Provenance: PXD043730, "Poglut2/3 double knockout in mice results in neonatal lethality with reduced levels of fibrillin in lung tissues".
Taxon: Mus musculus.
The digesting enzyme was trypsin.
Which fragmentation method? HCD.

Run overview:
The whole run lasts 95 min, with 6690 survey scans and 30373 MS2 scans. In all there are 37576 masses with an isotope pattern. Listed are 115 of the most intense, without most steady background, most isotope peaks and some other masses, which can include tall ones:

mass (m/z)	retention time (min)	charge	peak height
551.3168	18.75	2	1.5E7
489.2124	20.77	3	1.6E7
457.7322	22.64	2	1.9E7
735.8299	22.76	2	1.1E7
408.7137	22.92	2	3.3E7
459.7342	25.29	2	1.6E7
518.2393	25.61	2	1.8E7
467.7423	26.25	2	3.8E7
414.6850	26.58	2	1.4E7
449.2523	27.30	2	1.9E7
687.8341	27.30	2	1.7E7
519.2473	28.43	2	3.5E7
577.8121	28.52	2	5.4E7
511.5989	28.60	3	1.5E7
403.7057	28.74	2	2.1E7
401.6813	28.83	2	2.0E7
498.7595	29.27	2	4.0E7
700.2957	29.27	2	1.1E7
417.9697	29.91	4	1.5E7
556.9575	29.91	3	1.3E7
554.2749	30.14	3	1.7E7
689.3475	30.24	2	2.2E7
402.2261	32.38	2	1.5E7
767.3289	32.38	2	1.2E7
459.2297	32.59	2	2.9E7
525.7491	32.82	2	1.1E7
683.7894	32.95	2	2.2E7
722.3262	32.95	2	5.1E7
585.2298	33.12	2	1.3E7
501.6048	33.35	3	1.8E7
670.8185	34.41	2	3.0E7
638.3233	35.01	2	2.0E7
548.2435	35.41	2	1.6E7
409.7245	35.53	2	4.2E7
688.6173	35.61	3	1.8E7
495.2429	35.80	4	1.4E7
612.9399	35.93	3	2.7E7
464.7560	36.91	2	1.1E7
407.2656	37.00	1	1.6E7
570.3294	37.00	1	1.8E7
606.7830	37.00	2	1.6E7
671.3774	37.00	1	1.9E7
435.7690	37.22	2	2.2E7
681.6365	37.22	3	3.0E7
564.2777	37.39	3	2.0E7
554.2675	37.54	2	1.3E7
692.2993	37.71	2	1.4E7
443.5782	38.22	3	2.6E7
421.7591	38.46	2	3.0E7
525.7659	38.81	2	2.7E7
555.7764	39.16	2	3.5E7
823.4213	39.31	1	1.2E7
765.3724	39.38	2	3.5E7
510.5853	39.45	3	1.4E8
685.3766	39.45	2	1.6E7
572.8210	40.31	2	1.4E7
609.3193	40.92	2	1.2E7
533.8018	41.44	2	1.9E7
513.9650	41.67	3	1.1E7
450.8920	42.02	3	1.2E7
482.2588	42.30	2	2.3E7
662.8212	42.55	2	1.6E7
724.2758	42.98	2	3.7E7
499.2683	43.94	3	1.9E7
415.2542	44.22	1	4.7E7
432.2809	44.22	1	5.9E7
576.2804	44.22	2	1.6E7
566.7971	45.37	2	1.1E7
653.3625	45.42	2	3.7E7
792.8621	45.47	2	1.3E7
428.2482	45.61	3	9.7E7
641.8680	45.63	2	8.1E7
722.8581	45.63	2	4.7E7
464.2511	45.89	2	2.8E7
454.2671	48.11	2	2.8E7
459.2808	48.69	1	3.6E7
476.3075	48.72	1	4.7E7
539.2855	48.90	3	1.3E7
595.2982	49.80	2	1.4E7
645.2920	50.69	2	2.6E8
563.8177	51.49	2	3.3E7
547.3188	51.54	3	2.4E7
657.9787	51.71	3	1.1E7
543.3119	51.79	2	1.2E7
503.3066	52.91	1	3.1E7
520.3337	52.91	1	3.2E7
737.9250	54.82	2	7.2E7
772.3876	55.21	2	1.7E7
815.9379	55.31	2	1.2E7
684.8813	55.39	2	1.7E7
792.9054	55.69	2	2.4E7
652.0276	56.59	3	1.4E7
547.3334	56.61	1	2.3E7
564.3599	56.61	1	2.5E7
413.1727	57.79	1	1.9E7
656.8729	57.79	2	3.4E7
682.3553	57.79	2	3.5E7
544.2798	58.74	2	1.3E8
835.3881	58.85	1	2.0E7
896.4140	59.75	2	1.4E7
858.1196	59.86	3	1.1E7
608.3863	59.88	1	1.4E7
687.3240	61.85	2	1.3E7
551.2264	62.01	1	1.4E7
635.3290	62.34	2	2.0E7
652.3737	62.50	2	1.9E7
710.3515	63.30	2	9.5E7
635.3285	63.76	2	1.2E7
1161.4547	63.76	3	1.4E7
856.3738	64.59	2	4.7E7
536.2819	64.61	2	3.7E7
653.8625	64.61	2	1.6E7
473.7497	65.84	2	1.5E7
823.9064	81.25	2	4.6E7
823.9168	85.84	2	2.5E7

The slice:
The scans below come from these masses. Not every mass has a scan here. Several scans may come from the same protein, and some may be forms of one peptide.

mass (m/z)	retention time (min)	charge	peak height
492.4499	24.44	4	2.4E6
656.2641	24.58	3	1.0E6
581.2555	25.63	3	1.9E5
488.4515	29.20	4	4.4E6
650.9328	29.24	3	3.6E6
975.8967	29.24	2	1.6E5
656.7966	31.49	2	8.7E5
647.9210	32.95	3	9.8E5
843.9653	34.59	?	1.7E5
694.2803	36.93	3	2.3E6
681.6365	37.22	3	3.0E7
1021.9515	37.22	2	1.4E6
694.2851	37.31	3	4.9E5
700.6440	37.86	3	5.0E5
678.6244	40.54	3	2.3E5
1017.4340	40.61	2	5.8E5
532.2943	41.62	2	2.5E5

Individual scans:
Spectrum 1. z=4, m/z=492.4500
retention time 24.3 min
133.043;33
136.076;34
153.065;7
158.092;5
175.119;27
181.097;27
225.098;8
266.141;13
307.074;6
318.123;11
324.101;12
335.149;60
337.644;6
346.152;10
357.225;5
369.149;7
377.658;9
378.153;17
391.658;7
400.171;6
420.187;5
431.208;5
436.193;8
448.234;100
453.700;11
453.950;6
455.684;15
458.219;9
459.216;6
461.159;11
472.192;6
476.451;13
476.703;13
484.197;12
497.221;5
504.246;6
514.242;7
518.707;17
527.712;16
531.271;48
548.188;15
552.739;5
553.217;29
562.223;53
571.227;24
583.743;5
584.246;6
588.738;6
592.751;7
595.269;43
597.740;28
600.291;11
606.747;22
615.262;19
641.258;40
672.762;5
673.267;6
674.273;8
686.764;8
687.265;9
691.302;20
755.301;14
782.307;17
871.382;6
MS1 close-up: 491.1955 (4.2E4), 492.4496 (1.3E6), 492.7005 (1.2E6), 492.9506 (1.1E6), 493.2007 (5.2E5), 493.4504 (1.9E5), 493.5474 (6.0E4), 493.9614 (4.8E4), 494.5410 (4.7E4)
Explained peaks: 133.043 C(cam) immonium, 136.076 Y immonium, 158.092 y1-NH3, 175.119 y1, 225.098 internal HS, 318.123 y2-NH3, 324.101 b2, 335.149 y2, 346.152 y5-CH4SO++, 378.153 y5++, 391.658 b6++, 431.208 y3-NH3, 448.234 y3, 455.684 b7++, 461.159 b3, 476.451 parent-CH4SO++++, 476.703 parent-CH4SO++++ isotope, 484.197 b8++, 518.707 b9-H2O++, 527.712 b9++, 531.271 y4-CH4SO, 548.188 b4, 562.223 b10-H2O++, 571.227 b10++, 595.269 y4, 597.740 b11-H2O++, 606.747 b11++, 686.764 b12++, 687.265 b12++ isotope, 691.302 y5-CH4SO, 755.301 y5, 782.307 b6
Interpretation: YC[+57.0215]HSPHQGSSAC[+57.0215]M[+15.9949]LC[+57.0215]R
Probability: 99%
Source protein: Dickkopf-related protein 2 (Dkk2, Q9QYZ8)

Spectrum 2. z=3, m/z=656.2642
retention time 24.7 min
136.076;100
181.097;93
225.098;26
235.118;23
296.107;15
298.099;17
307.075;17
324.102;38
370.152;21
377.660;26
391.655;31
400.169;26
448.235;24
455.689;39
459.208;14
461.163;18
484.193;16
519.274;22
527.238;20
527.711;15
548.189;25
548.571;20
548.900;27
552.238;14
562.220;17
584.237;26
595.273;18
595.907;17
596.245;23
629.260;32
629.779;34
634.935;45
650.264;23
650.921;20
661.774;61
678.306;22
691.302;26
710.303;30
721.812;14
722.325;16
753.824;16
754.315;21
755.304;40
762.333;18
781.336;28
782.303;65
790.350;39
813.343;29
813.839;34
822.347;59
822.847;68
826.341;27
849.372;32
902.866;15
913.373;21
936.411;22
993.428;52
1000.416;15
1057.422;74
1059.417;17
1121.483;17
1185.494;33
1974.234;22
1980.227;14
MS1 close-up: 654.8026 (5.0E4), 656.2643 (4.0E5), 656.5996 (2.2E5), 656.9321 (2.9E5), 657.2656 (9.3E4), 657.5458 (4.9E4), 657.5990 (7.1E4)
The same neutral mass as scan 1, in a different charge state and at about the same time. The peaks in common include scan 1's b6, b6++, b7++, b8++, b9++, y3, y4 and y5.
Explained peaks: 136.076 Y immonium, 225.098 internal HS, 235.118 internal PH, 296.107 a2, 298.099 internal C[+57.0215]H, 324.102 b2, 391.655 b6++, 448.235 y3, 455.689 b7++, 459.208 internal HSPH, 461.163 b3, 484.193 b8++, 527.711 b9++, 548.189 b4, 548.571 y14+++, 562.220 b10-H2O++, 584.237 y10-H2O++, 595.273 y4, 629.779 y11-CH4SO++, 634.935 parent-CH4SO+++, 650.264 parent-H2O+++, 661.774 y11++, 678.306 y12-CH4SO++, 691.302 y5-CH4SO, 710.303 y12++, 753.824 y13++, 754.315 a6, 755.304 y5, 782.303 b6, 790.350 y14-CH4SO++, 813.343 y14-H2O++, 813.839 y14-NH3++, 822.347 y14++, 822.847 y14++ isotope, 826.341 y6, 849.372 y7-CH4SO, 913.373 y7, 936.411 y8-CH4SO, 993.428 y9-CH4SO, 1000.416 y8, 1057.422 y9, 1121.483 y10-CH4SO, 1185.494 y10
Interpretation: YC[+57.0215]HSPHQGSSAC[+57.0215]M[+15.9949]LC[+57.0215]R
Probability: 99%
Source protein: Dickkopf-related protein 2 (Dkk2, Q9QYZ8)

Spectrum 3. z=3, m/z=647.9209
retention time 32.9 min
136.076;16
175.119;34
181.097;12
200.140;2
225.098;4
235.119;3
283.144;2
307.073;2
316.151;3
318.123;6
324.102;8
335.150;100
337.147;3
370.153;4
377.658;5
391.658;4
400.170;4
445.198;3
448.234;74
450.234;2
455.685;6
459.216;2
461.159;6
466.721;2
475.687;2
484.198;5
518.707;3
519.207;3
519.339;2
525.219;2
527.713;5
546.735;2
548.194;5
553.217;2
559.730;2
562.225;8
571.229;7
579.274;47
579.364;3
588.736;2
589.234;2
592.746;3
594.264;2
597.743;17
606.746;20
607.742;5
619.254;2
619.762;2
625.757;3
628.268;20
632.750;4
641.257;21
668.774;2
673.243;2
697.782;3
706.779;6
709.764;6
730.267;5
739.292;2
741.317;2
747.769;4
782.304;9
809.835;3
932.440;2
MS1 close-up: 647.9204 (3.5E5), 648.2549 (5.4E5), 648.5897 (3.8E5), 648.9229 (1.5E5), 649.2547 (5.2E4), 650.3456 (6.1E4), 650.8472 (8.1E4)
Against scan 2, this peptide measures about 25.03 Da lighter. Recurring here: that scan's b3, b4, b6, b6++, b7++, b8++, b9++ and y3. Moved by the same mass, divided by the ion's charge: that scan's y5 to 730.267, y12++ to 697.782, y14++ to 809.835.
Explained peaks: 136.076 Y immonium, 175.119 y1, 225.098 internal HS, 235.119 internal PH, 318.123 y2-NH3, 324.102 b2, 335.150 y2, 391.658 b6++, 448.234 y3, 455.685 b7++, 461.159 b3, 475.687 b8-NH3++, 484.198 b8++, 518.707 b9-H2O++, 519.207 b9-NH3++, 527.713 b9++, 548.194 b4, 562.225 b10-H2O++, 571.229 b10++, 579.274 y4, 594.264 internal PHQGSS, 597.743 b11-H2O++, 606.746 b11++, 673.243 b12-H2O++, 697.782 y12++, 730.267 y5, 747.769 b13++, 782.304 b6, 809.835 y14++
Interpretation: YC[+57.0215]HSPHQGSSAC[+47.9847]MLC[+57.0215]R
Probability: 90%
Source protein: Dickkopf-related protein 2 (Dkk2, Q9QYZ8)

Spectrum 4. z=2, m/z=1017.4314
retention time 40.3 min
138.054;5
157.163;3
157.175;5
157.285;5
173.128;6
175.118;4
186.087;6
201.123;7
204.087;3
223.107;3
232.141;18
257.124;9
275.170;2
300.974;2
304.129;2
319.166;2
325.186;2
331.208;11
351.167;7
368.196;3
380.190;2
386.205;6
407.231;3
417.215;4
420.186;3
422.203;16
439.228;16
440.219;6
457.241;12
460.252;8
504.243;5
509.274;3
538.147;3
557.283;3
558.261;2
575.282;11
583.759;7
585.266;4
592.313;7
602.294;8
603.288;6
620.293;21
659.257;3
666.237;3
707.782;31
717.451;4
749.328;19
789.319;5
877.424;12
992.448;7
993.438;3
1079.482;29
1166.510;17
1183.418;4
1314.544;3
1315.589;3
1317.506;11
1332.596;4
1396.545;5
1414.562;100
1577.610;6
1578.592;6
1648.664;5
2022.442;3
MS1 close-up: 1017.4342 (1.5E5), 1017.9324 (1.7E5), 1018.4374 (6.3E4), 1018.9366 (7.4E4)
Explained peaks: 173.128 a2, 175.118 y1, 186.087 internal GQ, 201.123 b2, 232.141 y2, 257.124 internal GQA, 331.208 y3, 368.196 b4-H2O, 386.205 b4, 420.186 internal GQAY, 439.228 b5-H2O, 440.219 b5-NH3, 457.241 b5, 460.252 y4, 538.147 internal PC[+47.9847]SSD, 583.759 y10++, 602.294 b6-H2O, 603.288 b6-NH3, 659.257 y11++, 666.237 internal PC[+47.9847]SSDK, 707.782 b13++, 749.328 y6, 789.319 y13++, 877.424 y7, 992.448 y8, 1079.482 y9, 1166.510 y10, 1317.506 y11, 1414.562 b13, 1577.610 y13, 1648.664 y14
Interpretation: SLGQAYPC[+47.9847]SSDKEC[+57.0215]EVGR
Probability: 90%
Source protein: Dickkopf-related protein 2 (Dkk2, Q9QYZ8)

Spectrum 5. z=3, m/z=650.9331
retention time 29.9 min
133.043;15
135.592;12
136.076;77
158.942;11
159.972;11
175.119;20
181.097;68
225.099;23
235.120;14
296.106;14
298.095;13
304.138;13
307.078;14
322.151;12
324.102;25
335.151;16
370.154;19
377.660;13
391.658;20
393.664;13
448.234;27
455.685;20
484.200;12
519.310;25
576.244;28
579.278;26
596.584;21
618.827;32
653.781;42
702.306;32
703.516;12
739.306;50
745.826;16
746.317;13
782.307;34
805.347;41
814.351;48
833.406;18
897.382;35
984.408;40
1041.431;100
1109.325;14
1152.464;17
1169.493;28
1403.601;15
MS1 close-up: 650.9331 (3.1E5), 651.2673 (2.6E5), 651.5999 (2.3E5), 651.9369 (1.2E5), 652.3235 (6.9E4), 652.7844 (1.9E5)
Relative to scan 3, the neutral mass is about 9.04 Da heavier. Recurring here: that scan's b6, b6++, b7++, b8++, y1, y2, y3 and y4. Shifted by that mass, divided by the ion's charge: that scan's y5 to 739.306, y12++ to 702.306, y14++ to 814.351.
Explained peaks: 133.043 C(cam) immonium, 136.076 Y immonium, 175.119 y1, 225.099 internal HS, 235.120 internal PH, 296.106 a2, 298.095 internal C[+57.0215]H, 322.151 internal HSP, 324.102 b2, 335.151 y2, 370.154 y5++, 391.658 b6++, 448.234 y3, 455.685 b7++, 484.200 b8++, 576.244 y10-H2O++, 579.278 y4, 596.584 y15+++, 653.781 y11++, 702.306 y12++, 739.306 y5, 745.826 y13++, 782.307 b6, 805.347 y14-H2O++, 814.351 y14++, 897.382 y7, 984.408 y8, 1041.431 y9, 1152.464 y10-NH3, 1169.493 y10, 1403.601 y12
Interpretation: YC[+57.0215]HSPHQGSSAC[+57.0215]MLC[+57.0215]R
Probability: 99%
Source protein: Dickkopf-related protein 2 (Dkk2, Q9QYZ8)

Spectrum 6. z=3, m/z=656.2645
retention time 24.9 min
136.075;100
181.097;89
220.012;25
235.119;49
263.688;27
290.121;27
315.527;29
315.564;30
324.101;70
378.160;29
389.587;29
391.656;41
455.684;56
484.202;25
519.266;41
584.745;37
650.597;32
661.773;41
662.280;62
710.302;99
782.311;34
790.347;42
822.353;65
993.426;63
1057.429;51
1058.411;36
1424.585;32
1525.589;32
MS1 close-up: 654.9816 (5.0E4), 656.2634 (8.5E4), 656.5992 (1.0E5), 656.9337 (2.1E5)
The same neutral mass as scan 1, at another charge. Recurring here: scan 1's b2, b6, b6++, b7++, b8++ and y5++.
Explained peaks: 136.075 Y immonium, 235.119 internal PH, 324.101 b2, 378.160 y5++, 391.656 b6++, 455.684 b7++, 484.202 b8++, 650.597 parent-NH3+++, 661.773 y11++, 662.280 y11++ isotope, 710.302 y12++, 782.311 b6, 790.347 y14-CH4SO++, 822.353 y14++, 993.426 y9-CH4SO, 1057.429 y9
Interpretation: YC[+57.0215]HSPHQGSSAC[+57.0215]M[+15.9949]LC[+57.0215]R
Probability: 90%
Source protein: Dickkopf-related protein 2 (Dkk2, Q9QYZ8)

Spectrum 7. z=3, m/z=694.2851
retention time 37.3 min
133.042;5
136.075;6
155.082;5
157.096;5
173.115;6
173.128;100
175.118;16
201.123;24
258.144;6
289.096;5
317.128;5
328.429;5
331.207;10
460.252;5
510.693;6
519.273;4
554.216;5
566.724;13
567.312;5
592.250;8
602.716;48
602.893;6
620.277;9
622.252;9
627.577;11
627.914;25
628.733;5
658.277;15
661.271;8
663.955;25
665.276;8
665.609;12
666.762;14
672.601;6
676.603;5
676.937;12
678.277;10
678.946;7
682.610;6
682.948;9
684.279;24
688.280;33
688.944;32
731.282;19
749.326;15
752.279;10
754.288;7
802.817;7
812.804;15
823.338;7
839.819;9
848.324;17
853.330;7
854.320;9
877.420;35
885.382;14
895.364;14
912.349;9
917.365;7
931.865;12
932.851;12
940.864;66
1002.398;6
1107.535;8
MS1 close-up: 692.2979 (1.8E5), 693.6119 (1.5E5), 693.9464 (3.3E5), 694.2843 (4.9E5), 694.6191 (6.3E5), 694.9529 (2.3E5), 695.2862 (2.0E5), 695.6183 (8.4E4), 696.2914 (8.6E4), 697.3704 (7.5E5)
Compared with scan 4, the neutral mass is about 46.99 Da heavier. Recurring here: scan 4's b2, y1, y3, y4, y6 and y7. Shifted by that mass, divided by the ion's charge: that scan's b13++ to 731.282, y13++ to 812.804.
Explained peaks: 133.042 C(cam) immonium, 136.075 Y immonium, 157.096 internal VG, 173.128 a2, 175.118 y1, 201.123 b2, 258.144 b3, 331.207 y3, 460.252 y4, 620.277 y5, 627.577 y16+++, 665.276 y17+++, 665.609 y17+++ isotope, 666.762 b12++, 688.280 parent-H2O+++, 731.282 b13++, 749.326 y6, 812.804 y13++, 839.819 y14-NH3++, 848.324 y14++, 877.420 y7, 912.349 y15++, 931.865 y16-H2O++, 940.864 y16++
Interpretation: SLGQAYPC[+57.0215]SSDKEC[+57.0215]EVGR with a calcium ion in place of two protons (+37.947 Da); the site is not settled
Probability: 90%
Source protein: Dickkopf-related protein 2 (Dkk2, Q9QYZ8)

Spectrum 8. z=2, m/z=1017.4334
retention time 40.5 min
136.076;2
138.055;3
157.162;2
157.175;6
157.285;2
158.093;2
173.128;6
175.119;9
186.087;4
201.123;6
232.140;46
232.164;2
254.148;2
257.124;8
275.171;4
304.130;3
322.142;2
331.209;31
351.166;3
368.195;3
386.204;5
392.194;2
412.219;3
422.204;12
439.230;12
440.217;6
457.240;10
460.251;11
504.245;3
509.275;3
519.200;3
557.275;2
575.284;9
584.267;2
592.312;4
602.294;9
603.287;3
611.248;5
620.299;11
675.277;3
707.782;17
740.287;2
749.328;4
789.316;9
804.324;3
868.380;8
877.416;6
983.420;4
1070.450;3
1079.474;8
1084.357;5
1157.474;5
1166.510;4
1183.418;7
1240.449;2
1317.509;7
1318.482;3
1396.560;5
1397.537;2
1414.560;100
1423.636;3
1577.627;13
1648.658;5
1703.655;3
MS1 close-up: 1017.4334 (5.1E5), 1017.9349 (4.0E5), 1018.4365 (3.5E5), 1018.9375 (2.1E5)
The same precursor as scan 4 and at about the same time. A modification may sit on another residue here, which would move the fragments between the two sites. The peaks in common include scan 4's y1, y2, y3, y4, y11, y13, y13++ and y14.
Explained peaks: 136.076 Y immonium, 158.093 y1-NH3, 173.128 a2, 175.119 y1, 186.087 internal GQ, 201.123 b2, 232.140 y2, 257.124 internal GQA, 331.209 y3, 368.195 b4-H2O, 386.204 b4, 439.230 b5-H2O, 440.217 b5-NH3, 457.240 b5, 460.251 y4, 592.312 a6, 602.294 b6-H2O, 611.248 y5, 620.299 b6, 675.277 internal PC[+57.0215]SSDK, 707.782 y12++, 740.287 y6, 789.316 y13++, 868.380 y7, 983.420 y8, 1070.450 y9, 1157.474 y10, 1317.509 y11, 1396.560 y12-H2O, 1397.537 y12-NH3, 1414.560 y12, 1577.627 y13, 1648.658 y14, 1703.655 b15
Interpretation: SLGQAYPC[+57.0215]SSDKEC[+47.9847]EVGR
Probability: 90%
Source protein: Dickkopf-related protein 2 (Dkk2, Q9QYZ8)

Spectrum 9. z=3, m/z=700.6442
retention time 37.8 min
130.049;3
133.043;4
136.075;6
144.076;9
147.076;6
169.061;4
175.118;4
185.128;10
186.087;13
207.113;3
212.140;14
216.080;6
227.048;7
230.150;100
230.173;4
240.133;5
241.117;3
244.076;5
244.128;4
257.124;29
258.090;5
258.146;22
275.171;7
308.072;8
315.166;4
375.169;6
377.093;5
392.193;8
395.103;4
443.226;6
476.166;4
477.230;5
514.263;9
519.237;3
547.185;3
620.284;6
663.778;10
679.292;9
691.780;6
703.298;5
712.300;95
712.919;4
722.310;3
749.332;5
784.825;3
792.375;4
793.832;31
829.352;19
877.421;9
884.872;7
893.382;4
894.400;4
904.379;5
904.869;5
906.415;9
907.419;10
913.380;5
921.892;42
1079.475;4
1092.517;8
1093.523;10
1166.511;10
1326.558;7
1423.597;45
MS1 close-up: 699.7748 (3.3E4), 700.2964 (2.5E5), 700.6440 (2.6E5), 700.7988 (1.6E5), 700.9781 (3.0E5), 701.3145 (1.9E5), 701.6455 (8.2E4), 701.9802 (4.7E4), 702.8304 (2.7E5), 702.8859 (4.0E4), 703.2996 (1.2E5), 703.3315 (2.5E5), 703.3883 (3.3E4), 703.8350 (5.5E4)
Against scan 7, this peptide measures about 19.08 Da heavier. Recurring here: scan 7's y1, y5, y6 and y7. Moved by the same mass, divided by the ion's charge: that scan's y15++ to 921.892 (y16++ here).
Explained peaks: 133.043 C(cam) immonium, 136.075 Y immonium, 175.118 y1, 186.087 internal GQ, 230.150 a2, 240.133 b2-H2O, 244.128 internal DK, 257.124 internal GQA, 258.090 internal PC[+57.0215], 258.146 b2, 315.166 b3, 375.169 y6++, 443.226 b4, 514.263 b5, 547.185 internal PC[+57.0215]SSD, 620.284 y5, 663.778 y11++, 703.298 y12-H2O++, 712.300 y12++, 749.332 y6, 784.825 y13-H2O++, 793.832 y13++, 829.352 y14++, 877.421 y7, 884.872 y15-NH3++, 893.382 y15++, 913.380 y16-NH3++, 921.892 y16++, 1079.475 y9, 1166.511 y10, 1326.558 y11, 1423.597 y12
Interpretation: [+57.0215]-SLGQAYPC[+57.0215]SSDKEC[+57.0215]EVGR
Probability: 65%
Source protein: Dickkopf-related protein 2 (Dkk2, Q9QYZ8), if the peptide is right

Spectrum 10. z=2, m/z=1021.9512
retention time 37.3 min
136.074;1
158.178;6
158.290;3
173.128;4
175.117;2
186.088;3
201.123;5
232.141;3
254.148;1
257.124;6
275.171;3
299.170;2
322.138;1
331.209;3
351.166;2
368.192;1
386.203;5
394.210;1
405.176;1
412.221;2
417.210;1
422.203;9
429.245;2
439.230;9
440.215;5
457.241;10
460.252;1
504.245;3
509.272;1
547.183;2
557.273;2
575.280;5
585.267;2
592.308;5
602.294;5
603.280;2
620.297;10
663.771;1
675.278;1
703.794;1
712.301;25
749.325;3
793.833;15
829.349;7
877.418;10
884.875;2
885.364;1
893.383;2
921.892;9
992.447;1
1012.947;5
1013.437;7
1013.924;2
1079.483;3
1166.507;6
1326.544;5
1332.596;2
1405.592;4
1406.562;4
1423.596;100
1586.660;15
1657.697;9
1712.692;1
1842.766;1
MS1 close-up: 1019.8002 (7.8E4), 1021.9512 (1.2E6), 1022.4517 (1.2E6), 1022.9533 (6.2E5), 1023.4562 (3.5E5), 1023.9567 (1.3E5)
Against scan 8, this peptide measures about 9.04 Da heavier. Shared peaks include scan 8's b2, b4, b5, b6, y1, y2, y3 and y4. Moved by the same mass: scan 8's b15 to 1712.692, y6 to 749.325, y7 to 877.418, y8 to 992.447, y9 to 1079.483.
Explained peaks: 136.074 Y immonium, 173.128 a2, 175.117 y1, 186.088 internal GQ, 201.123 b2, 232.141 y2, 257.124 internal GQA, 299.170 internal LGQ, 331.209 y3, 368.192 b4-H2O, 386.203 b4, 429.245 a5, 439.230 b5-H2O, 440.215 b5-NH3, 457.241 b5, 460.252 y4, 547.183 internal PC[+57.0215]SSD, 592.308 a6, 602.294 b6-H2O, 603.280 b6-NH3, 620.297 b6, 663.771 y11++, 675.278 internal PC[+57.0215]SSDK, 703.794 b13-NH3++, 749.325 y6, 793.833 y13++, 829.349 y14++, 877.418 y7, 884.875 y15-NH3++, 893.383 y15++, 921.892 y16++, 992.447 y8, 1012.947 parent-H2O++, 1013.437 parent-NH3++, 1079.483 y9, 1166.507 y10, 1326.544 y11, 1405.592 b13-H2O, 1586.660 y13, 1657.697 y14, 1712.692 b15, 1842.766 y16
Interpretation: SLGQAYPC[+57.0215]SSDKEC[+57.0215]EVGR
Probability: 99%
Source protein: Dickkopf-related protein 2 (Dkk2, Q9QYZ8)

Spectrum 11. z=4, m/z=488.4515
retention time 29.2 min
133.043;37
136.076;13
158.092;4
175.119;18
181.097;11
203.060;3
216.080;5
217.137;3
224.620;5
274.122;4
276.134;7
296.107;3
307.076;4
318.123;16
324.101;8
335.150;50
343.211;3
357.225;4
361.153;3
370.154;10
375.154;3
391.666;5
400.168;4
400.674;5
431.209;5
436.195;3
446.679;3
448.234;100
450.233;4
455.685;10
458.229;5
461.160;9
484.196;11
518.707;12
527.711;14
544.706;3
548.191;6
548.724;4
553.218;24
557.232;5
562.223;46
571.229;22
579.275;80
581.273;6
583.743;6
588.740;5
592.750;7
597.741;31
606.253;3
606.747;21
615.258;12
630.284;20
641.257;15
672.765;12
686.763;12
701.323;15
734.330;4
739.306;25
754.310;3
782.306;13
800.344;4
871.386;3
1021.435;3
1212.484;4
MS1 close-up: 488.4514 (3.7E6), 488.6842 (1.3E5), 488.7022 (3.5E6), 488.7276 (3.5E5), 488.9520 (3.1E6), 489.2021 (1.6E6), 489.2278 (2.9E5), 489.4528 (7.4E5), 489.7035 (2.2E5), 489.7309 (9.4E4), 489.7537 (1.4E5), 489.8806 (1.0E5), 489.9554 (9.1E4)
Same neutral mass as scan 5, at another charge. The peaks in common include that scan's b7++, b8++, y1, y2, y3, y4, y5 and y5++.
Explained peaks: 133.043 C(cam) immonium, 136.076 Y immonium, 158.092 y1-NH3, 175.119 y1, 224.620 y3++, 274.122 internal LC[+57.0215], 296.107 a2, 318.123 y2-NH3, 324.101 b2, 335.150 y2, 370.154 y5++, 431.209 y3-NH3, 446.679 b7-H2O++, 448.234 y3, 455.685 b7++, 461.160 b3, 484.196 b8++, 518.707 b9-H2O++, 527.711 b9++, 548.191 b4, 562.223 b10-H2O++, 571.229 b10++, 579.275 y4, 597.741 b11-H2O++, 606.747 b11++, 686.763 b12++, 739.306 y5, 754.310 a6, 782.306 b6, 1212.484 b11
Interpretation: YC[+57.0215]HSPHQGSSAC[+57.0215]MLC[+57.0215]R
Probability: 99%
Source protein: Dickkopf-related protein 2 (Dkk2, Q9QYZ8)

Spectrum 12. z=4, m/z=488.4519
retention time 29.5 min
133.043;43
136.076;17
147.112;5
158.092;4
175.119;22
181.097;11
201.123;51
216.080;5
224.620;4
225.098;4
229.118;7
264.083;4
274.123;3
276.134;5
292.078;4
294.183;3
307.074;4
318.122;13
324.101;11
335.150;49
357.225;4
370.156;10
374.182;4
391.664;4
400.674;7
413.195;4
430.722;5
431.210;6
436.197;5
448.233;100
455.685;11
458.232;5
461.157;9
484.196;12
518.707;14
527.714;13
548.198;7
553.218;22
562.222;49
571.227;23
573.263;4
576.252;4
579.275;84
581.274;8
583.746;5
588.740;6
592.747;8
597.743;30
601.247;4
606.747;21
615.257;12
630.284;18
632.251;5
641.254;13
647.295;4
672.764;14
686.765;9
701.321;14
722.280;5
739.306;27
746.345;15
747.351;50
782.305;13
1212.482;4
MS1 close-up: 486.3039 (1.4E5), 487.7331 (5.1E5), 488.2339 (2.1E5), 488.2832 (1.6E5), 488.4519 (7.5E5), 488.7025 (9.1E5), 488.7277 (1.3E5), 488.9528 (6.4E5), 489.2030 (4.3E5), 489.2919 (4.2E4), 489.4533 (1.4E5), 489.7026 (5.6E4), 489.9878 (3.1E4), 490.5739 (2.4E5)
The same neutral mass as scan 5, in a different charge state and at about the same time. Shared peaks include that scan's b7++, b8++, y1, y2, y3, y4, y5 and y5++.
Explained peaks: 133.043 C(cam) immonium, 136.076 Y immonium, 158.092 y1-NH3, 175.119 y1, 224.620 y3++, 225.098 internal HS, 264.083 internal C[+57.0215]M-CO, 274.123 internal LC[+57.0215], 292.078 internal C[+57.0215]M, 318.122 y2-NH3, 324.101 b2, 335.150 y2, 370.156 y5++, 431.210 y3-NH3, 448.233 y3, 455.685 b7++, 461.157 b3, 484.196 b8++, 518.707 b9-H2O++, 527.714 b9++, 562.222 b10-H2O++, 571.227 b10++, 579.275 y4, 597.743 b11-H2O++, 606.747 b11++, 686.765 b12++, 722.280 y5-NH3, 739.306 y5, 782.305 b6, 1212.482 b11
Interpretation: YC[+57.0215]HSPHQGSSAC[+57.0215]MLC[+57.0215]R
Probability: 99%
Source protein: Dickkopf-related protein 2 (Dkk2, Q9QYZ8)

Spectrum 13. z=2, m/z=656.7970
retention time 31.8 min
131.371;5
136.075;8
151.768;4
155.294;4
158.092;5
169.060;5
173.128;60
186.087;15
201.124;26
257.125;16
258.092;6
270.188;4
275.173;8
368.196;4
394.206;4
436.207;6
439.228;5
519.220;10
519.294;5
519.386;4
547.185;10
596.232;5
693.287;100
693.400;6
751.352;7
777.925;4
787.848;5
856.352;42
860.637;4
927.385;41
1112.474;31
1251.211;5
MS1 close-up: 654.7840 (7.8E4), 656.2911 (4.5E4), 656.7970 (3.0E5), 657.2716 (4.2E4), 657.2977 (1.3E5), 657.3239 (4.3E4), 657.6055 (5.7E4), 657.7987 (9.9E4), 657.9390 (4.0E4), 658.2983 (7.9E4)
Against scan 10, the neutral mass is about 730.31 Da lighter. Recurring here: that scan's b2. Moved by the same mass: that scan's y10 to 436.207 (y4 here), y11 to 596.232 (y5 here), y13 to 856.352 (y7 here), y14 to 927.385 (y8 here), y16 to 1112.474 (y10 here).
Explained peaks: 136.075 Y immonium, 158.092 internal GQ-CO, 173.128 a2, 186.087 internal GQ, 201.124 b2, 257.125 internal GQA, 258.092 internal PC[+57.0215], 368.196 b4-H2O, 436.207 y4, 439.228 b5-H2O, 519.220 y9-H2O++, 547.185 internal PC[+57.0215]SSD, 596.232 y5, 693.287 y6, 856.352 y7, 927.385 y8, 1112.474 y10
Interpretation: SLGQAYPC[+57.0215]SSDK
Probability: 99%
Source protein: Dickkopf-related protein 2 (Dkk2, Q9QYZ8)

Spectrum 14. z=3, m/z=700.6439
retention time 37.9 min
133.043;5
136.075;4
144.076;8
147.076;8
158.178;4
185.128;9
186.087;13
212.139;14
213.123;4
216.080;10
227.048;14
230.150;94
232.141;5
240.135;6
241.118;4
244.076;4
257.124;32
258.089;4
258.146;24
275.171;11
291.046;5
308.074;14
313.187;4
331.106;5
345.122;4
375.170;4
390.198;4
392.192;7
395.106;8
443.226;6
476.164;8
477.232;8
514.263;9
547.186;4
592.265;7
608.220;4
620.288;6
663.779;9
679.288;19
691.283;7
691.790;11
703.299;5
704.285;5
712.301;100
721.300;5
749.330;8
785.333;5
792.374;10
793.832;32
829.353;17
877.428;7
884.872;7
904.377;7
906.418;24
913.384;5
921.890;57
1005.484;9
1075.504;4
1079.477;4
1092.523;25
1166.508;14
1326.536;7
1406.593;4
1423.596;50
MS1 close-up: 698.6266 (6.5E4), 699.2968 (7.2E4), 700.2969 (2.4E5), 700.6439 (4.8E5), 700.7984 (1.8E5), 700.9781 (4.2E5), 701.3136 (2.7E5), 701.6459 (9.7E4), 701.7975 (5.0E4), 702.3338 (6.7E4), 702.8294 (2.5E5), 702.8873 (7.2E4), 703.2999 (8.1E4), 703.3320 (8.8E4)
Against scan 10, this peptide measures about 57.02 Da heavier. Shared peaks include that scan's y7, y9, y10, y11, y11++, y13++, y14++ and y16++. Moved by the same mass: scan 10's b2 to 258.146, b4 to 443.226, b5 to 514.263.
Explained peaks: 133.043 C(cam) immonium, 136.075 Y immonium, 186.087 internal GQ, 230.150 a2, 232.141 y2, 240.135 b2-H2O, 257.124 internal GQA, 258.089 internal PC[+57.0215], 258.146 b2, 345.122 internal PC[+57.0215]S, 375.170 y6++, 443.226 b4, 514.263 b5, 547.186 internal PC[+57.0215]SSD, 620.288 y5, 663.779 y11++, 703.299 y12-H2O++, 712.301 y12++, 749.330 y6, 785.333 y13-NH3++, 793.832 y13++, 829.353 y14++, 877.428 y7, 884.872 y15-NH3++, 913.384 y16-NH3++, 921.890 y16++, 1079.477 y9, 1166.508 y10, 1326.536 y11, 1406.593 y12-NH3, 1423.596 y12
Interpretation: [+57.0215]-SLGQAYPC[+57.0215]SSDKEC[+57.0215]EVGR
Probability: 65%
Source protein: Dickkopf-related protein 2 (Dkk2, Q9QYZ8), if the peptide is right

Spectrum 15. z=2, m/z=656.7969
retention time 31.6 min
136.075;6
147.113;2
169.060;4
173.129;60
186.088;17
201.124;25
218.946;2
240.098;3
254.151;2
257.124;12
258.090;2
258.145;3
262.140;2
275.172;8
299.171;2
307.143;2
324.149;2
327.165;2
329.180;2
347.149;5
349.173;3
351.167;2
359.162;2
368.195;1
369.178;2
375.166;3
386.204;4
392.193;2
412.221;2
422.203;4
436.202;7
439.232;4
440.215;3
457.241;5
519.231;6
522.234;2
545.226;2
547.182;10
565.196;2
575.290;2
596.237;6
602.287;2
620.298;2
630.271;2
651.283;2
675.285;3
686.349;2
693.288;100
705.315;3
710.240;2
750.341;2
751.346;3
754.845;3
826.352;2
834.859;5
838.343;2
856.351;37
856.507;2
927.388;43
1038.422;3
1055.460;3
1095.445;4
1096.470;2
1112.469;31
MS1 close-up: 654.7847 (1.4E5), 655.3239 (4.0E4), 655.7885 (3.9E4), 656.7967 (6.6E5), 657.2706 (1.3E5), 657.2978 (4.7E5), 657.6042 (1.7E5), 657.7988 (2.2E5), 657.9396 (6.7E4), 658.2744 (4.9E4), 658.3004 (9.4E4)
The same precursor as scan 13 and at about the same time. Recurring here: scan 13's b2, y4, y5, y6, y7, y8 and y10.
Explained peaks: 136.075 Y immonium, 147.113 y1, 173.129 a2, 186.088 internal GQ, 201.124 b2, 257.124 internal GQA, 258.090 internal PC[+57.0215], 258.145 b3, 262.140 y2, 299.171 internal LGQ, 347.149 y6++, 349.173 y3, 368.195 b4-H2O, 369.178 b4-NH3, 386.204 b4, 436.202 y4, 439.232 b5-H2O, 440.215 b5-NH3, 457.241 b5, 547.182 internal PC[+57.0215]SSD, 596.237 y5, 620.298 b6, 693.288 y6, 838.343 y7-H2O, 856.351 y7, 927.388 y8, 1038.422 y9-NH3, 1095.445 y10-NH3, 1112.469 y10
Interpretation: SLGQAYPC[+57.0215]SSDK
Probability: 99%
Source protein: Dickkopf-related protein 2 (Dkk2, Q9QYZ8)

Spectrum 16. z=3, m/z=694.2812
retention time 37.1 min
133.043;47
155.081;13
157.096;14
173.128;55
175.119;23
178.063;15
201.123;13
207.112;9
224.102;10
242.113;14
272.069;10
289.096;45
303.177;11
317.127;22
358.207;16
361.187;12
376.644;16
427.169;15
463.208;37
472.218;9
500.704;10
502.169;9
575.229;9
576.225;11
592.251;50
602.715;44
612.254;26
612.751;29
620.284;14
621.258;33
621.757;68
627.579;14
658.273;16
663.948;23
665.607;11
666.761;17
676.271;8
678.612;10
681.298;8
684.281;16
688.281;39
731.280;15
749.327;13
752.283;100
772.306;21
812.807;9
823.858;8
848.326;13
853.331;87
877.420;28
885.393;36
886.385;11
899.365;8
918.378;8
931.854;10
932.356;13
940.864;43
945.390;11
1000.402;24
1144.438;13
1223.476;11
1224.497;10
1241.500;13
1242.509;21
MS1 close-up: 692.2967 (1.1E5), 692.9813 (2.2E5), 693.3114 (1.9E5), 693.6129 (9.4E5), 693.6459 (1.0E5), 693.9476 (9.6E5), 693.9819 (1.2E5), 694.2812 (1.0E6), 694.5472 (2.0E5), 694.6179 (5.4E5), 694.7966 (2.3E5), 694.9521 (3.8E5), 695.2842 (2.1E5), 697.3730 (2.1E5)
Explained peaks: 133.043 C(cam) immonium, 173.128 a2, 175.119 y1, 201.123 b2, 620.284 y5, 627.579 y16+++, 666.761 b12++, 688.281 parent-H2O+++, 731.280 b13++, 749.327 y6, 812.807 y13++, 848.326 y14++, 877.420 y7, 931.854 y16-H2O++, 932.356 y16-NH3++, 940.864 y16++
Interpretation: SLGQAYPC[+57.0215]SSDKEC[+57.0215]EVGR + a calcium ion in place of two protons (+37.947 Da) (site open)
Probability: 40%
Source protein: Dickkopf-related protein 2 (Dkk2, Q9QYZ8), if the peptide is right

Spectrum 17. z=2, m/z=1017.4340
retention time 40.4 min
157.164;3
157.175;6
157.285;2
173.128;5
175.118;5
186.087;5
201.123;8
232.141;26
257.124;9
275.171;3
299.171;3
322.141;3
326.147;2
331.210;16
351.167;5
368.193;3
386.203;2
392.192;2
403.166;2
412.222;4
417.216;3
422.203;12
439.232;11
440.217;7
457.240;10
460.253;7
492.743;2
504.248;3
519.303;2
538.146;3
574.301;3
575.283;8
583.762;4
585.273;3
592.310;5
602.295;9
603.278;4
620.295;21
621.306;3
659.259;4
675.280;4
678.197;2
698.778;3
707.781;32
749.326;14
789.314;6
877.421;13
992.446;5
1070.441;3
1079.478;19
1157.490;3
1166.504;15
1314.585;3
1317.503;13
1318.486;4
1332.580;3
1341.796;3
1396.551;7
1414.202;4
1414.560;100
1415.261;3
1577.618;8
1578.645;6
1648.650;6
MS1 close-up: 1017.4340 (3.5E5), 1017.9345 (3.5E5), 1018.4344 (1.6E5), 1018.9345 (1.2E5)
Same precursor as scan 8 and at about the same time. A modification may sit on another residue here, which would move the fragments between the two sites. Recurring here: scan 8's y1, y2, y3, y4, y11, y13, y13++ and y14.
Explained peaks: 173.128 a2, 175.118 y1, 186.087 internal GQ, 201.123 b2, 232.141 y2, 257.124 internal GQA, 299.171 internal LGQ, 331.210 y3, 368.193 b4-H2O, 386.203 b4, 439.232 b5-H2O, 440.217 b5-NH3, 457.240 b5, 460.253 y4, 538.146 internal PC[+47.9847]SSD, 583.762 y10++, 592.310 a6, 602.295 b6-H2O, 603.278 b6-NH3, 620.295 b6, 659.259 y11++, 698.778 b13-H2O++, 707.781 b13++, 749.326 y6, 789.314 y13++, 877.421 y7, 992.446 y8, 1079.478 y9, 1166.504 y10, 1317.503 y11, 1396.551 b13-H2O, 1414.560 b13, 1577.618 y13, 1648.650 y14
Interpretation: SLGQAYPC[+47.9847]SSDKEC[+57.0215]EVGR
Probability: 90%
Source protein: Dickkopf-related protein 2 (Dkk2, Q9QYZ8)

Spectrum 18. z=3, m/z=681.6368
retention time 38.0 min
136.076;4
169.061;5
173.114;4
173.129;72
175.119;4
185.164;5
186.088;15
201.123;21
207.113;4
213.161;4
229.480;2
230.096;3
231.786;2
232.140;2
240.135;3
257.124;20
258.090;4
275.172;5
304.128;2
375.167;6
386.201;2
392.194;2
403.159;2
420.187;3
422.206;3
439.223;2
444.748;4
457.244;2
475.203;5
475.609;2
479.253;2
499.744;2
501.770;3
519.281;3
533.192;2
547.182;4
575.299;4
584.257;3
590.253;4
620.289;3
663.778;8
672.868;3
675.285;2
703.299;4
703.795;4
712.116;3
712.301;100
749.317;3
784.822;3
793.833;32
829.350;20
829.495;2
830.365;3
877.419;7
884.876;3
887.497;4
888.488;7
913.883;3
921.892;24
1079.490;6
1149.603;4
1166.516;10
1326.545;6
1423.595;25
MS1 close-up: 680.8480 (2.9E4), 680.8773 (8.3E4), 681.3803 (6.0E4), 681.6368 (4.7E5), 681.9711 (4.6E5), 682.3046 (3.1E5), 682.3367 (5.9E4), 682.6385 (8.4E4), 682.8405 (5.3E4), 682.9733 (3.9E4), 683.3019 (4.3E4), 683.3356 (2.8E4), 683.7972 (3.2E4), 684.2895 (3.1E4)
Same neutral mass as scan 10, at another charge. Shared peaks include scan 10's y7, y9, y10, y11, y11++, y13++, y14++ and y16++.
Explained peaks: 136.076 Y immonium, 173.129 a2, 175.119 y1, 186.088 internal GQ, 201.123 b2, 230.096 internal PC[+57.0215]-CO, 232.140 y2, 240.135 b3-H2O, 257.124 internal GQA, 258.090 internal PC[+57.0215], 375.167 y6++, 386.201 b4, 420.187 internal GQAY, 439.223 b5-H2O, 457.244 b5, 547.182 internal PC[+57.0215]SSD, 620.289 y5, 663.778 y11++, 703.299 b13-H2O++, 703.795 b13-NH3++, 712.301 b13++, 749.317 y6, 784.822 y13-H2O++, 793.833 y13++, 829.350 y14++, 877.419 y7, 884.876 y15-NH3++, 921.892 y16++, 1079.490 y9, 1166.516 y10, 1326.545 y11, 1423.595 b13
Interpretation: SLGQAYPC[+57.0215]SSDKEC[+57.0215]EVGR
Probability: 99%
Source protein: Dickkopf-related protein 2 (Dkk2, Q9QYZ8)

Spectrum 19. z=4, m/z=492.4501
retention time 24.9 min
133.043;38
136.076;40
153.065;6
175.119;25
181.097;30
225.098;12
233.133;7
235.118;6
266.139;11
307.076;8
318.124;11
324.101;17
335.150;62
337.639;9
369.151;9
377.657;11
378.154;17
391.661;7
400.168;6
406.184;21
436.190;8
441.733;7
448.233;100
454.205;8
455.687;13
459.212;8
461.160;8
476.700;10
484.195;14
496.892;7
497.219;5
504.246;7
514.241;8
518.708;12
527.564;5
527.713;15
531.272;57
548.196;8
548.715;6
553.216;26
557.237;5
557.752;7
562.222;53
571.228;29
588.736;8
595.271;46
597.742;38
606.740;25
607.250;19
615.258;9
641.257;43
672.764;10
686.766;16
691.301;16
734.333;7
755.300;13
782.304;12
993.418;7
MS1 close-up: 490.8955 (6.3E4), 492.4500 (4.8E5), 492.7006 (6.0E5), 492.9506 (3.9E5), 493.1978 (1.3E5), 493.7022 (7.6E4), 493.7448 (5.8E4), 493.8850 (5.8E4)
The same neutral mass as scan 6, in a different charge state and at about the same time. Shared peaks include scan 6's b2, b6, b6++, b7++, b8++ and y5++.
Explained peaks: 133.043 C(cam) immonium, 136.076 Y immonium, 175.119 y1, 225.098 internal HS, 235.118 internal PH, 318.124 y2-NH3, 324.101 b2, 335.150 y2, 378.154 y5++, 391.661 b6++, 448.233 y3, 455.687 b7++, 459.212 internal HSPH, 461.160 b3, 484.195 b8++, 518.708 b9-H2O++, 527.713 b9++, 531.272 y4-CH4SO, 548.196 b4, 562.222 b10-H2O++, 571.228 b10++, 595.271 y4, 597.742 b11-H2O++, 606.740 b11++, 686.766 b12++, 691.301 y5-CH4SO, 755.300 y5, 782.304 b6
Interpretation: YC[+57.0215]HSPHQGSSAC[+57.0215]M[+15.9949]LC[+57.0215]R
Probability: 99%
Source protein: Dickkopf-related protein 2 (Dkk2, Q9QYZ8)

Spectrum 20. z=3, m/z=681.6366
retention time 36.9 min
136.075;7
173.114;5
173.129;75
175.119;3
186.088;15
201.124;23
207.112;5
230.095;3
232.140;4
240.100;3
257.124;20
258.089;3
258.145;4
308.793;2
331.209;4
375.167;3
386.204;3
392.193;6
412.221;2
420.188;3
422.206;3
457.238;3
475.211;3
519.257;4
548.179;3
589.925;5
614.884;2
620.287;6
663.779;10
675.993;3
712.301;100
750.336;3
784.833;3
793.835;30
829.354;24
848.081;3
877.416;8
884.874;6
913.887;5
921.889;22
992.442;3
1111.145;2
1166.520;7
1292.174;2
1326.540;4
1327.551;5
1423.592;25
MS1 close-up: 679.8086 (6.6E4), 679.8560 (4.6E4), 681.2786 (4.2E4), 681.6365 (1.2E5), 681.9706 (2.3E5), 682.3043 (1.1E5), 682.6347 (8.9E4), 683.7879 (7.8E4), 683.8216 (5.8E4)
The same neutral mass as scan 10, in a different charge state and at about the same time. Shared peaks include scan 10's y7, y8, y10, y11, y11++, y13++, y14++ and y16++.
Explained peaks: 136.075 Y immonium, 173.129 a2, 175.119 y1, 186.088 internal GQ, 201.124 b2, 230.095 internal PC[+57.0215]-CO, 232.140 y2, 257.124 internal GQA, 258.089 internal PC[+57.0215], 258.145 b3, 331.209 y3, 375.167 y6++, 386.204 b4, 420.188 internal GQAY, 457.238 b5, 620.287 y5, 663.779 y11++, 712.301 b13++, 784.833 y13-H2O++, 793.835 y13++, 829.354 y14++, 877.416 y7, 884.874 y15-NH3++, 921.889 y16++, 992.442 y8, 1166.520 y10, 1326.540 y11, 1327.551 y11 isotope
Interpretation: SLGQAYPC[+57.0215]SSDKEC[+57.0215]EVGR
Probability: 99%
Source protein: Dickkopf-related protein 2 (Dkk2, Q9QYZ8)

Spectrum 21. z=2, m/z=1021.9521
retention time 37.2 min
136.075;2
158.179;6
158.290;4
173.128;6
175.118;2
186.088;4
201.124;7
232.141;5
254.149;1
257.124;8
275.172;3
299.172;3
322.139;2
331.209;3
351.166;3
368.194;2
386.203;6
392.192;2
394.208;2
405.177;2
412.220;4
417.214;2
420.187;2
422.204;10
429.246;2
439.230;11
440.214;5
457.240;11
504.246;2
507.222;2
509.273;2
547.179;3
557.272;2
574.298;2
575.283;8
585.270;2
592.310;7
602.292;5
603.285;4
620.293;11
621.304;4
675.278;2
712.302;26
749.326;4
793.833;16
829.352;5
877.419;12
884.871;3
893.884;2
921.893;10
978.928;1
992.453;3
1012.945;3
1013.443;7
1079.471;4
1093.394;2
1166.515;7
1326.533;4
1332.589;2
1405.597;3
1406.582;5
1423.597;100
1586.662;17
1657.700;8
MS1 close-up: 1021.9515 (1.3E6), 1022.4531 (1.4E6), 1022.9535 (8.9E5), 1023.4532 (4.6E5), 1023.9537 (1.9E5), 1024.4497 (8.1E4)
The same neutral mass as scan 18, at another charge. The peaks in common include scan 18's y6, y7, y9, y10, y11, y13++, y14++ and y16++.
Explained peaks: 136.075 Y immonium, 173.128 a2, 175.118 y1, 186.088 internal GQ, 201.124 b2, 232.141 y2, 257.124 internal GQA, 299.172 internal LGQ, 331.209 y3, 368.194 b4-H2O, 386.203 b4, 420.187 internal GQAY, 429.246 a5, 439.230 b5-H2O, 440.214 b5-NH3, 457.240 b5, 547.179 internal PC[+57.0215]SSD, 602.292 b6-H2O, 603.285 b6-NH3, 675.278 internal PC[+57.0215]SSDK, 712.302 b13++, 749.326 y6, 793.833 y13++, 829.352 y14++, 877.419 y7, 884.871 y15-NH3++, 921.893 y16++, 992.453 y8, 1012.945 parent-H2O++, 1013.443 parent-NH3++, 1079.471 y9, 1166.515 y10, 1326.533 y11, 1405.597 b13-H2O, 1406.582 b13-NH3, 1423.597 b13, 1586.662 y13, 1657.700 y14
Interpretation: SLGQAYPC[+57.0215]SSDKEC[+57.0215]EVGR
Probability: 99%
Source protein: Dickkopf-related protein 2 (Dkk2, Q9QYZ8)

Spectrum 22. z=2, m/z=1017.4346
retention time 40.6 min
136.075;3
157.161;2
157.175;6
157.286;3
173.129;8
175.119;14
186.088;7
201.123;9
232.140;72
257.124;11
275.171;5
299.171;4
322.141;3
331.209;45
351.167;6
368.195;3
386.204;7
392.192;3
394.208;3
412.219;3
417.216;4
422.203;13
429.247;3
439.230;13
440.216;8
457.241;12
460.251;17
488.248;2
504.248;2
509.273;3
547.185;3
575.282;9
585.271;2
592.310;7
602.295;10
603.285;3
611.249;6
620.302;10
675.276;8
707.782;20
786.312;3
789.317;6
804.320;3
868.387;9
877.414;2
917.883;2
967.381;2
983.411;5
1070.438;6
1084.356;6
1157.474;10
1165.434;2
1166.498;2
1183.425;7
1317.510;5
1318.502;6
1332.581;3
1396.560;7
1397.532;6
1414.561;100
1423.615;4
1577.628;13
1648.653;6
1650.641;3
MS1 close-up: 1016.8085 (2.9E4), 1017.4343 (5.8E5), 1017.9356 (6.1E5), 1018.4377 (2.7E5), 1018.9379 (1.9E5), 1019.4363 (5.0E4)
Same precursor as scan 17 and at about the same time. A modification may sit on another residue here, which would move the fragments between the two sites. Recurring here: scan 17's y1, y2, y3, y4, y11, y13, y13++ and y14.
Explained peaks: 136.075 Y immonium, 173.129 a2, 175.119 y1, 186.088 internal GQ, 201.123 b2, 232.140 y2, 257.124 internal GQA, 299.171 internal LGQ, 331.209 y3, 368.195 b4-H2O, 386.204 b4, 429.247 a5, 439.230 b5-H2O, 440.216 b5-NH3, 457.241 b5, 460.251 y4, 547.185 internal PC[+57.0215]SSD, 592.310 a6, 602.295 b6-H2O, 603.285 b6-NH3, 611.249 y5, 620.302 b6, 675.276 internal PC[+57.0215]SSDK, 707.782 y12++, 789.317 y13++, 868.387 y7, 983.411 y8, 1070.438 y9, 1157.474 y10, 1317.510 y11, 1318.502 y11 isotope, 1396.560 y12-H2O, 1397.532 y12-NH3, 1414.561 y12, 1423.615 b13, 1577.628 y13, 1648.653 y14
Interpretation: SLGQAYPC[+57.0215]SSDKEC[+47.9847]EVGR
Probability: 90%
Source protein: Dickkopf-related protein 2 (Dkk2, Q9QYZ8)

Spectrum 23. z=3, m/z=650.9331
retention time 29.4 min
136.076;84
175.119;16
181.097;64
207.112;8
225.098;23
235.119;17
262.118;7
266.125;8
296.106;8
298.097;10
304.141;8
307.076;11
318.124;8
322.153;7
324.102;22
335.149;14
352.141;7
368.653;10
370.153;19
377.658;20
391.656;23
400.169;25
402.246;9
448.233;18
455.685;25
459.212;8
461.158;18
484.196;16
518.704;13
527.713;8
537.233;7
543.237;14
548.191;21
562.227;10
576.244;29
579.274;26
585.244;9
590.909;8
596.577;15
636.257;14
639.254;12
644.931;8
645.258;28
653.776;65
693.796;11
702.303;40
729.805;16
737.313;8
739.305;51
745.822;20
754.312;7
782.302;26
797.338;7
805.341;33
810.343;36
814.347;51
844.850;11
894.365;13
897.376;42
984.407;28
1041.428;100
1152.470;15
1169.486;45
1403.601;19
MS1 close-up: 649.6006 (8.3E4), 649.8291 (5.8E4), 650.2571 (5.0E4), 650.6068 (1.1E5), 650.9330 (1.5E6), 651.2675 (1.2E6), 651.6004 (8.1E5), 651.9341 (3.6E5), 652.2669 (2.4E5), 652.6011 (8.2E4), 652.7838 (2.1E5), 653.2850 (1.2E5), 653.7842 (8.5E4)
The same precursor as scan 5. Recurring here: that scan's y9, y10, y11++, y12, y12++, y13++, y14++ and y15+++.
Explained peaks: 136.076 Y immonium, 175.119 y1, 225.098 internal HS, 235.119 internal PH, 266.125 internal HQ, 296.106 a2, 298.097 internal C[+57.0215]H, 304.141 internal HSP-H2O, 318.124 y2-NH3, 322.153 internal HSP, 324.102 b2, 335.149 y2, 370.153 y5++, 391.656 b6++, 448.233 y3, 455.685 b7++, 459.212 internal HSPH, 461.158 b3, 484.196 b8++, 518.704 b9-H2O++, 527.713 b9++, 543.237 y14+++, 548.191 b4, 562.227 b10-H2O++, 576.244 y10-H2O++, 579.274 y4, 585.244 y10++, 596.577 y15+++, 644.931 parent-H2O+++, 645.258 parent-NH3+++, 653.776 y11++, 693.796 y12-NH3++, 702.303 y12++, 737.313 y13-NH3++, 739.305 y5, 745.822 y13++, 754.312 a6, 782.302 b6, 805.341 y14-H2O++, 810.343 y6, 814.347 y14++, 894.365 y15++, 897.376 y7, 984.407 y8, 1041.428 y9, 1152.470 y10-NH3, 1169.486 y10, 1403.601 y12
Interpretation: YC[+57.0215]HSPHQGSSAC[+57.0215]MLC[+57.0215]R
Probability: 99%
Source protein: Dickkopf-related protein 2 (Dkk2, Q9QYZ8)

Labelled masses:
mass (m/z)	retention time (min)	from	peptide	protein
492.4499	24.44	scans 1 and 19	YC[+57.0215]HSPHQGSSAC[+57.0215]M[+15.9949]LC[+57.0215]R	Dkk2
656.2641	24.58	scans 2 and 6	YC[+57.0215]HSPHQGSSAC[+57.0215]M[+15.9949]LC[+57.0215]R	Dkk2
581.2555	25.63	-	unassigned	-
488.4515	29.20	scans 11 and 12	YC[+57.0215]HSPHQGSSAC[+57.0215]MLC[+57.0215]R	Dkk2
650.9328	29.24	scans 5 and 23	YC[+57.0215]HSPHQGSSAC[+57.0215]MLC[+57.0215]R	Dkk2
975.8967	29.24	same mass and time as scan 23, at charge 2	YC[+57.0215]HSPHQGSSAC[+57.0215]MLC[+57.0215]R	Dkk2
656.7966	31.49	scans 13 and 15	SLGQAYPC[+57.0215]SSDK	Dkk2
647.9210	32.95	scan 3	YC[+57.0215]HSPHQGSSAC[+47.9847]MLC[+57.0215]R	Dkk2
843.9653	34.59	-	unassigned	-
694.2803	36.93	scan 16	SLGQAYPC[+57.0215]SSDKEC[+57.0215]EVGR + a calcium ion in place of two protons (+37.947 Da) (site open) (only a guess)	Dkk2, if the peptide is right
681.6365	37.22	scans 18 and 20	SLGQAYPC[+57.0215]SSDKEC[+57.0215]EVGR	Dkk2
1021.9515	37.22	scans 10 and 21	SLGQAYPC[+57.0215]SSDKEC[+57.0215]EVGR	Dkk2
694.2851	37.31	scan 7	SLGQAYPC[+57.0215]SSDKEC[+57.0215]EVGR with a calcium ion in place of two protons (+37.947 Da); the site is not settled	Dkk2
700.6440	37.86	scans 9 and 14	[+57.0215]-SLGQAYPC[+57.0215]SSDKEC[+57.0215]EVGR (uncertain)	Dkk2, if the peptide is right
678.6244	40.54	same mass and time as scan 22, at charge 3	SLGQAYPC[+57.0215]SSDKEC[+47.9847]EVGR	Dkk2
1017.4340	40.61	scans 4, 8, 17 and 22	SLGQAYPC[+47.9847]SSDKEC[+57.0215]EVGR	Dkk2
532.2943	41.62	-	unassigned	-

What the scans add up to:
- Scans 1, 2, 3, 4, 5, 6, 7, 8, 10, 11, 12, 13, 15, 17, 18, 19, 20, 21, 22 and 23: 3 peptides of Dickkopf-related protein 2 (Dkk2, Q9QYZ8). These scans cover residues 71-104 of its 259 residues. Scans 9, 14 and 16 may belong here too.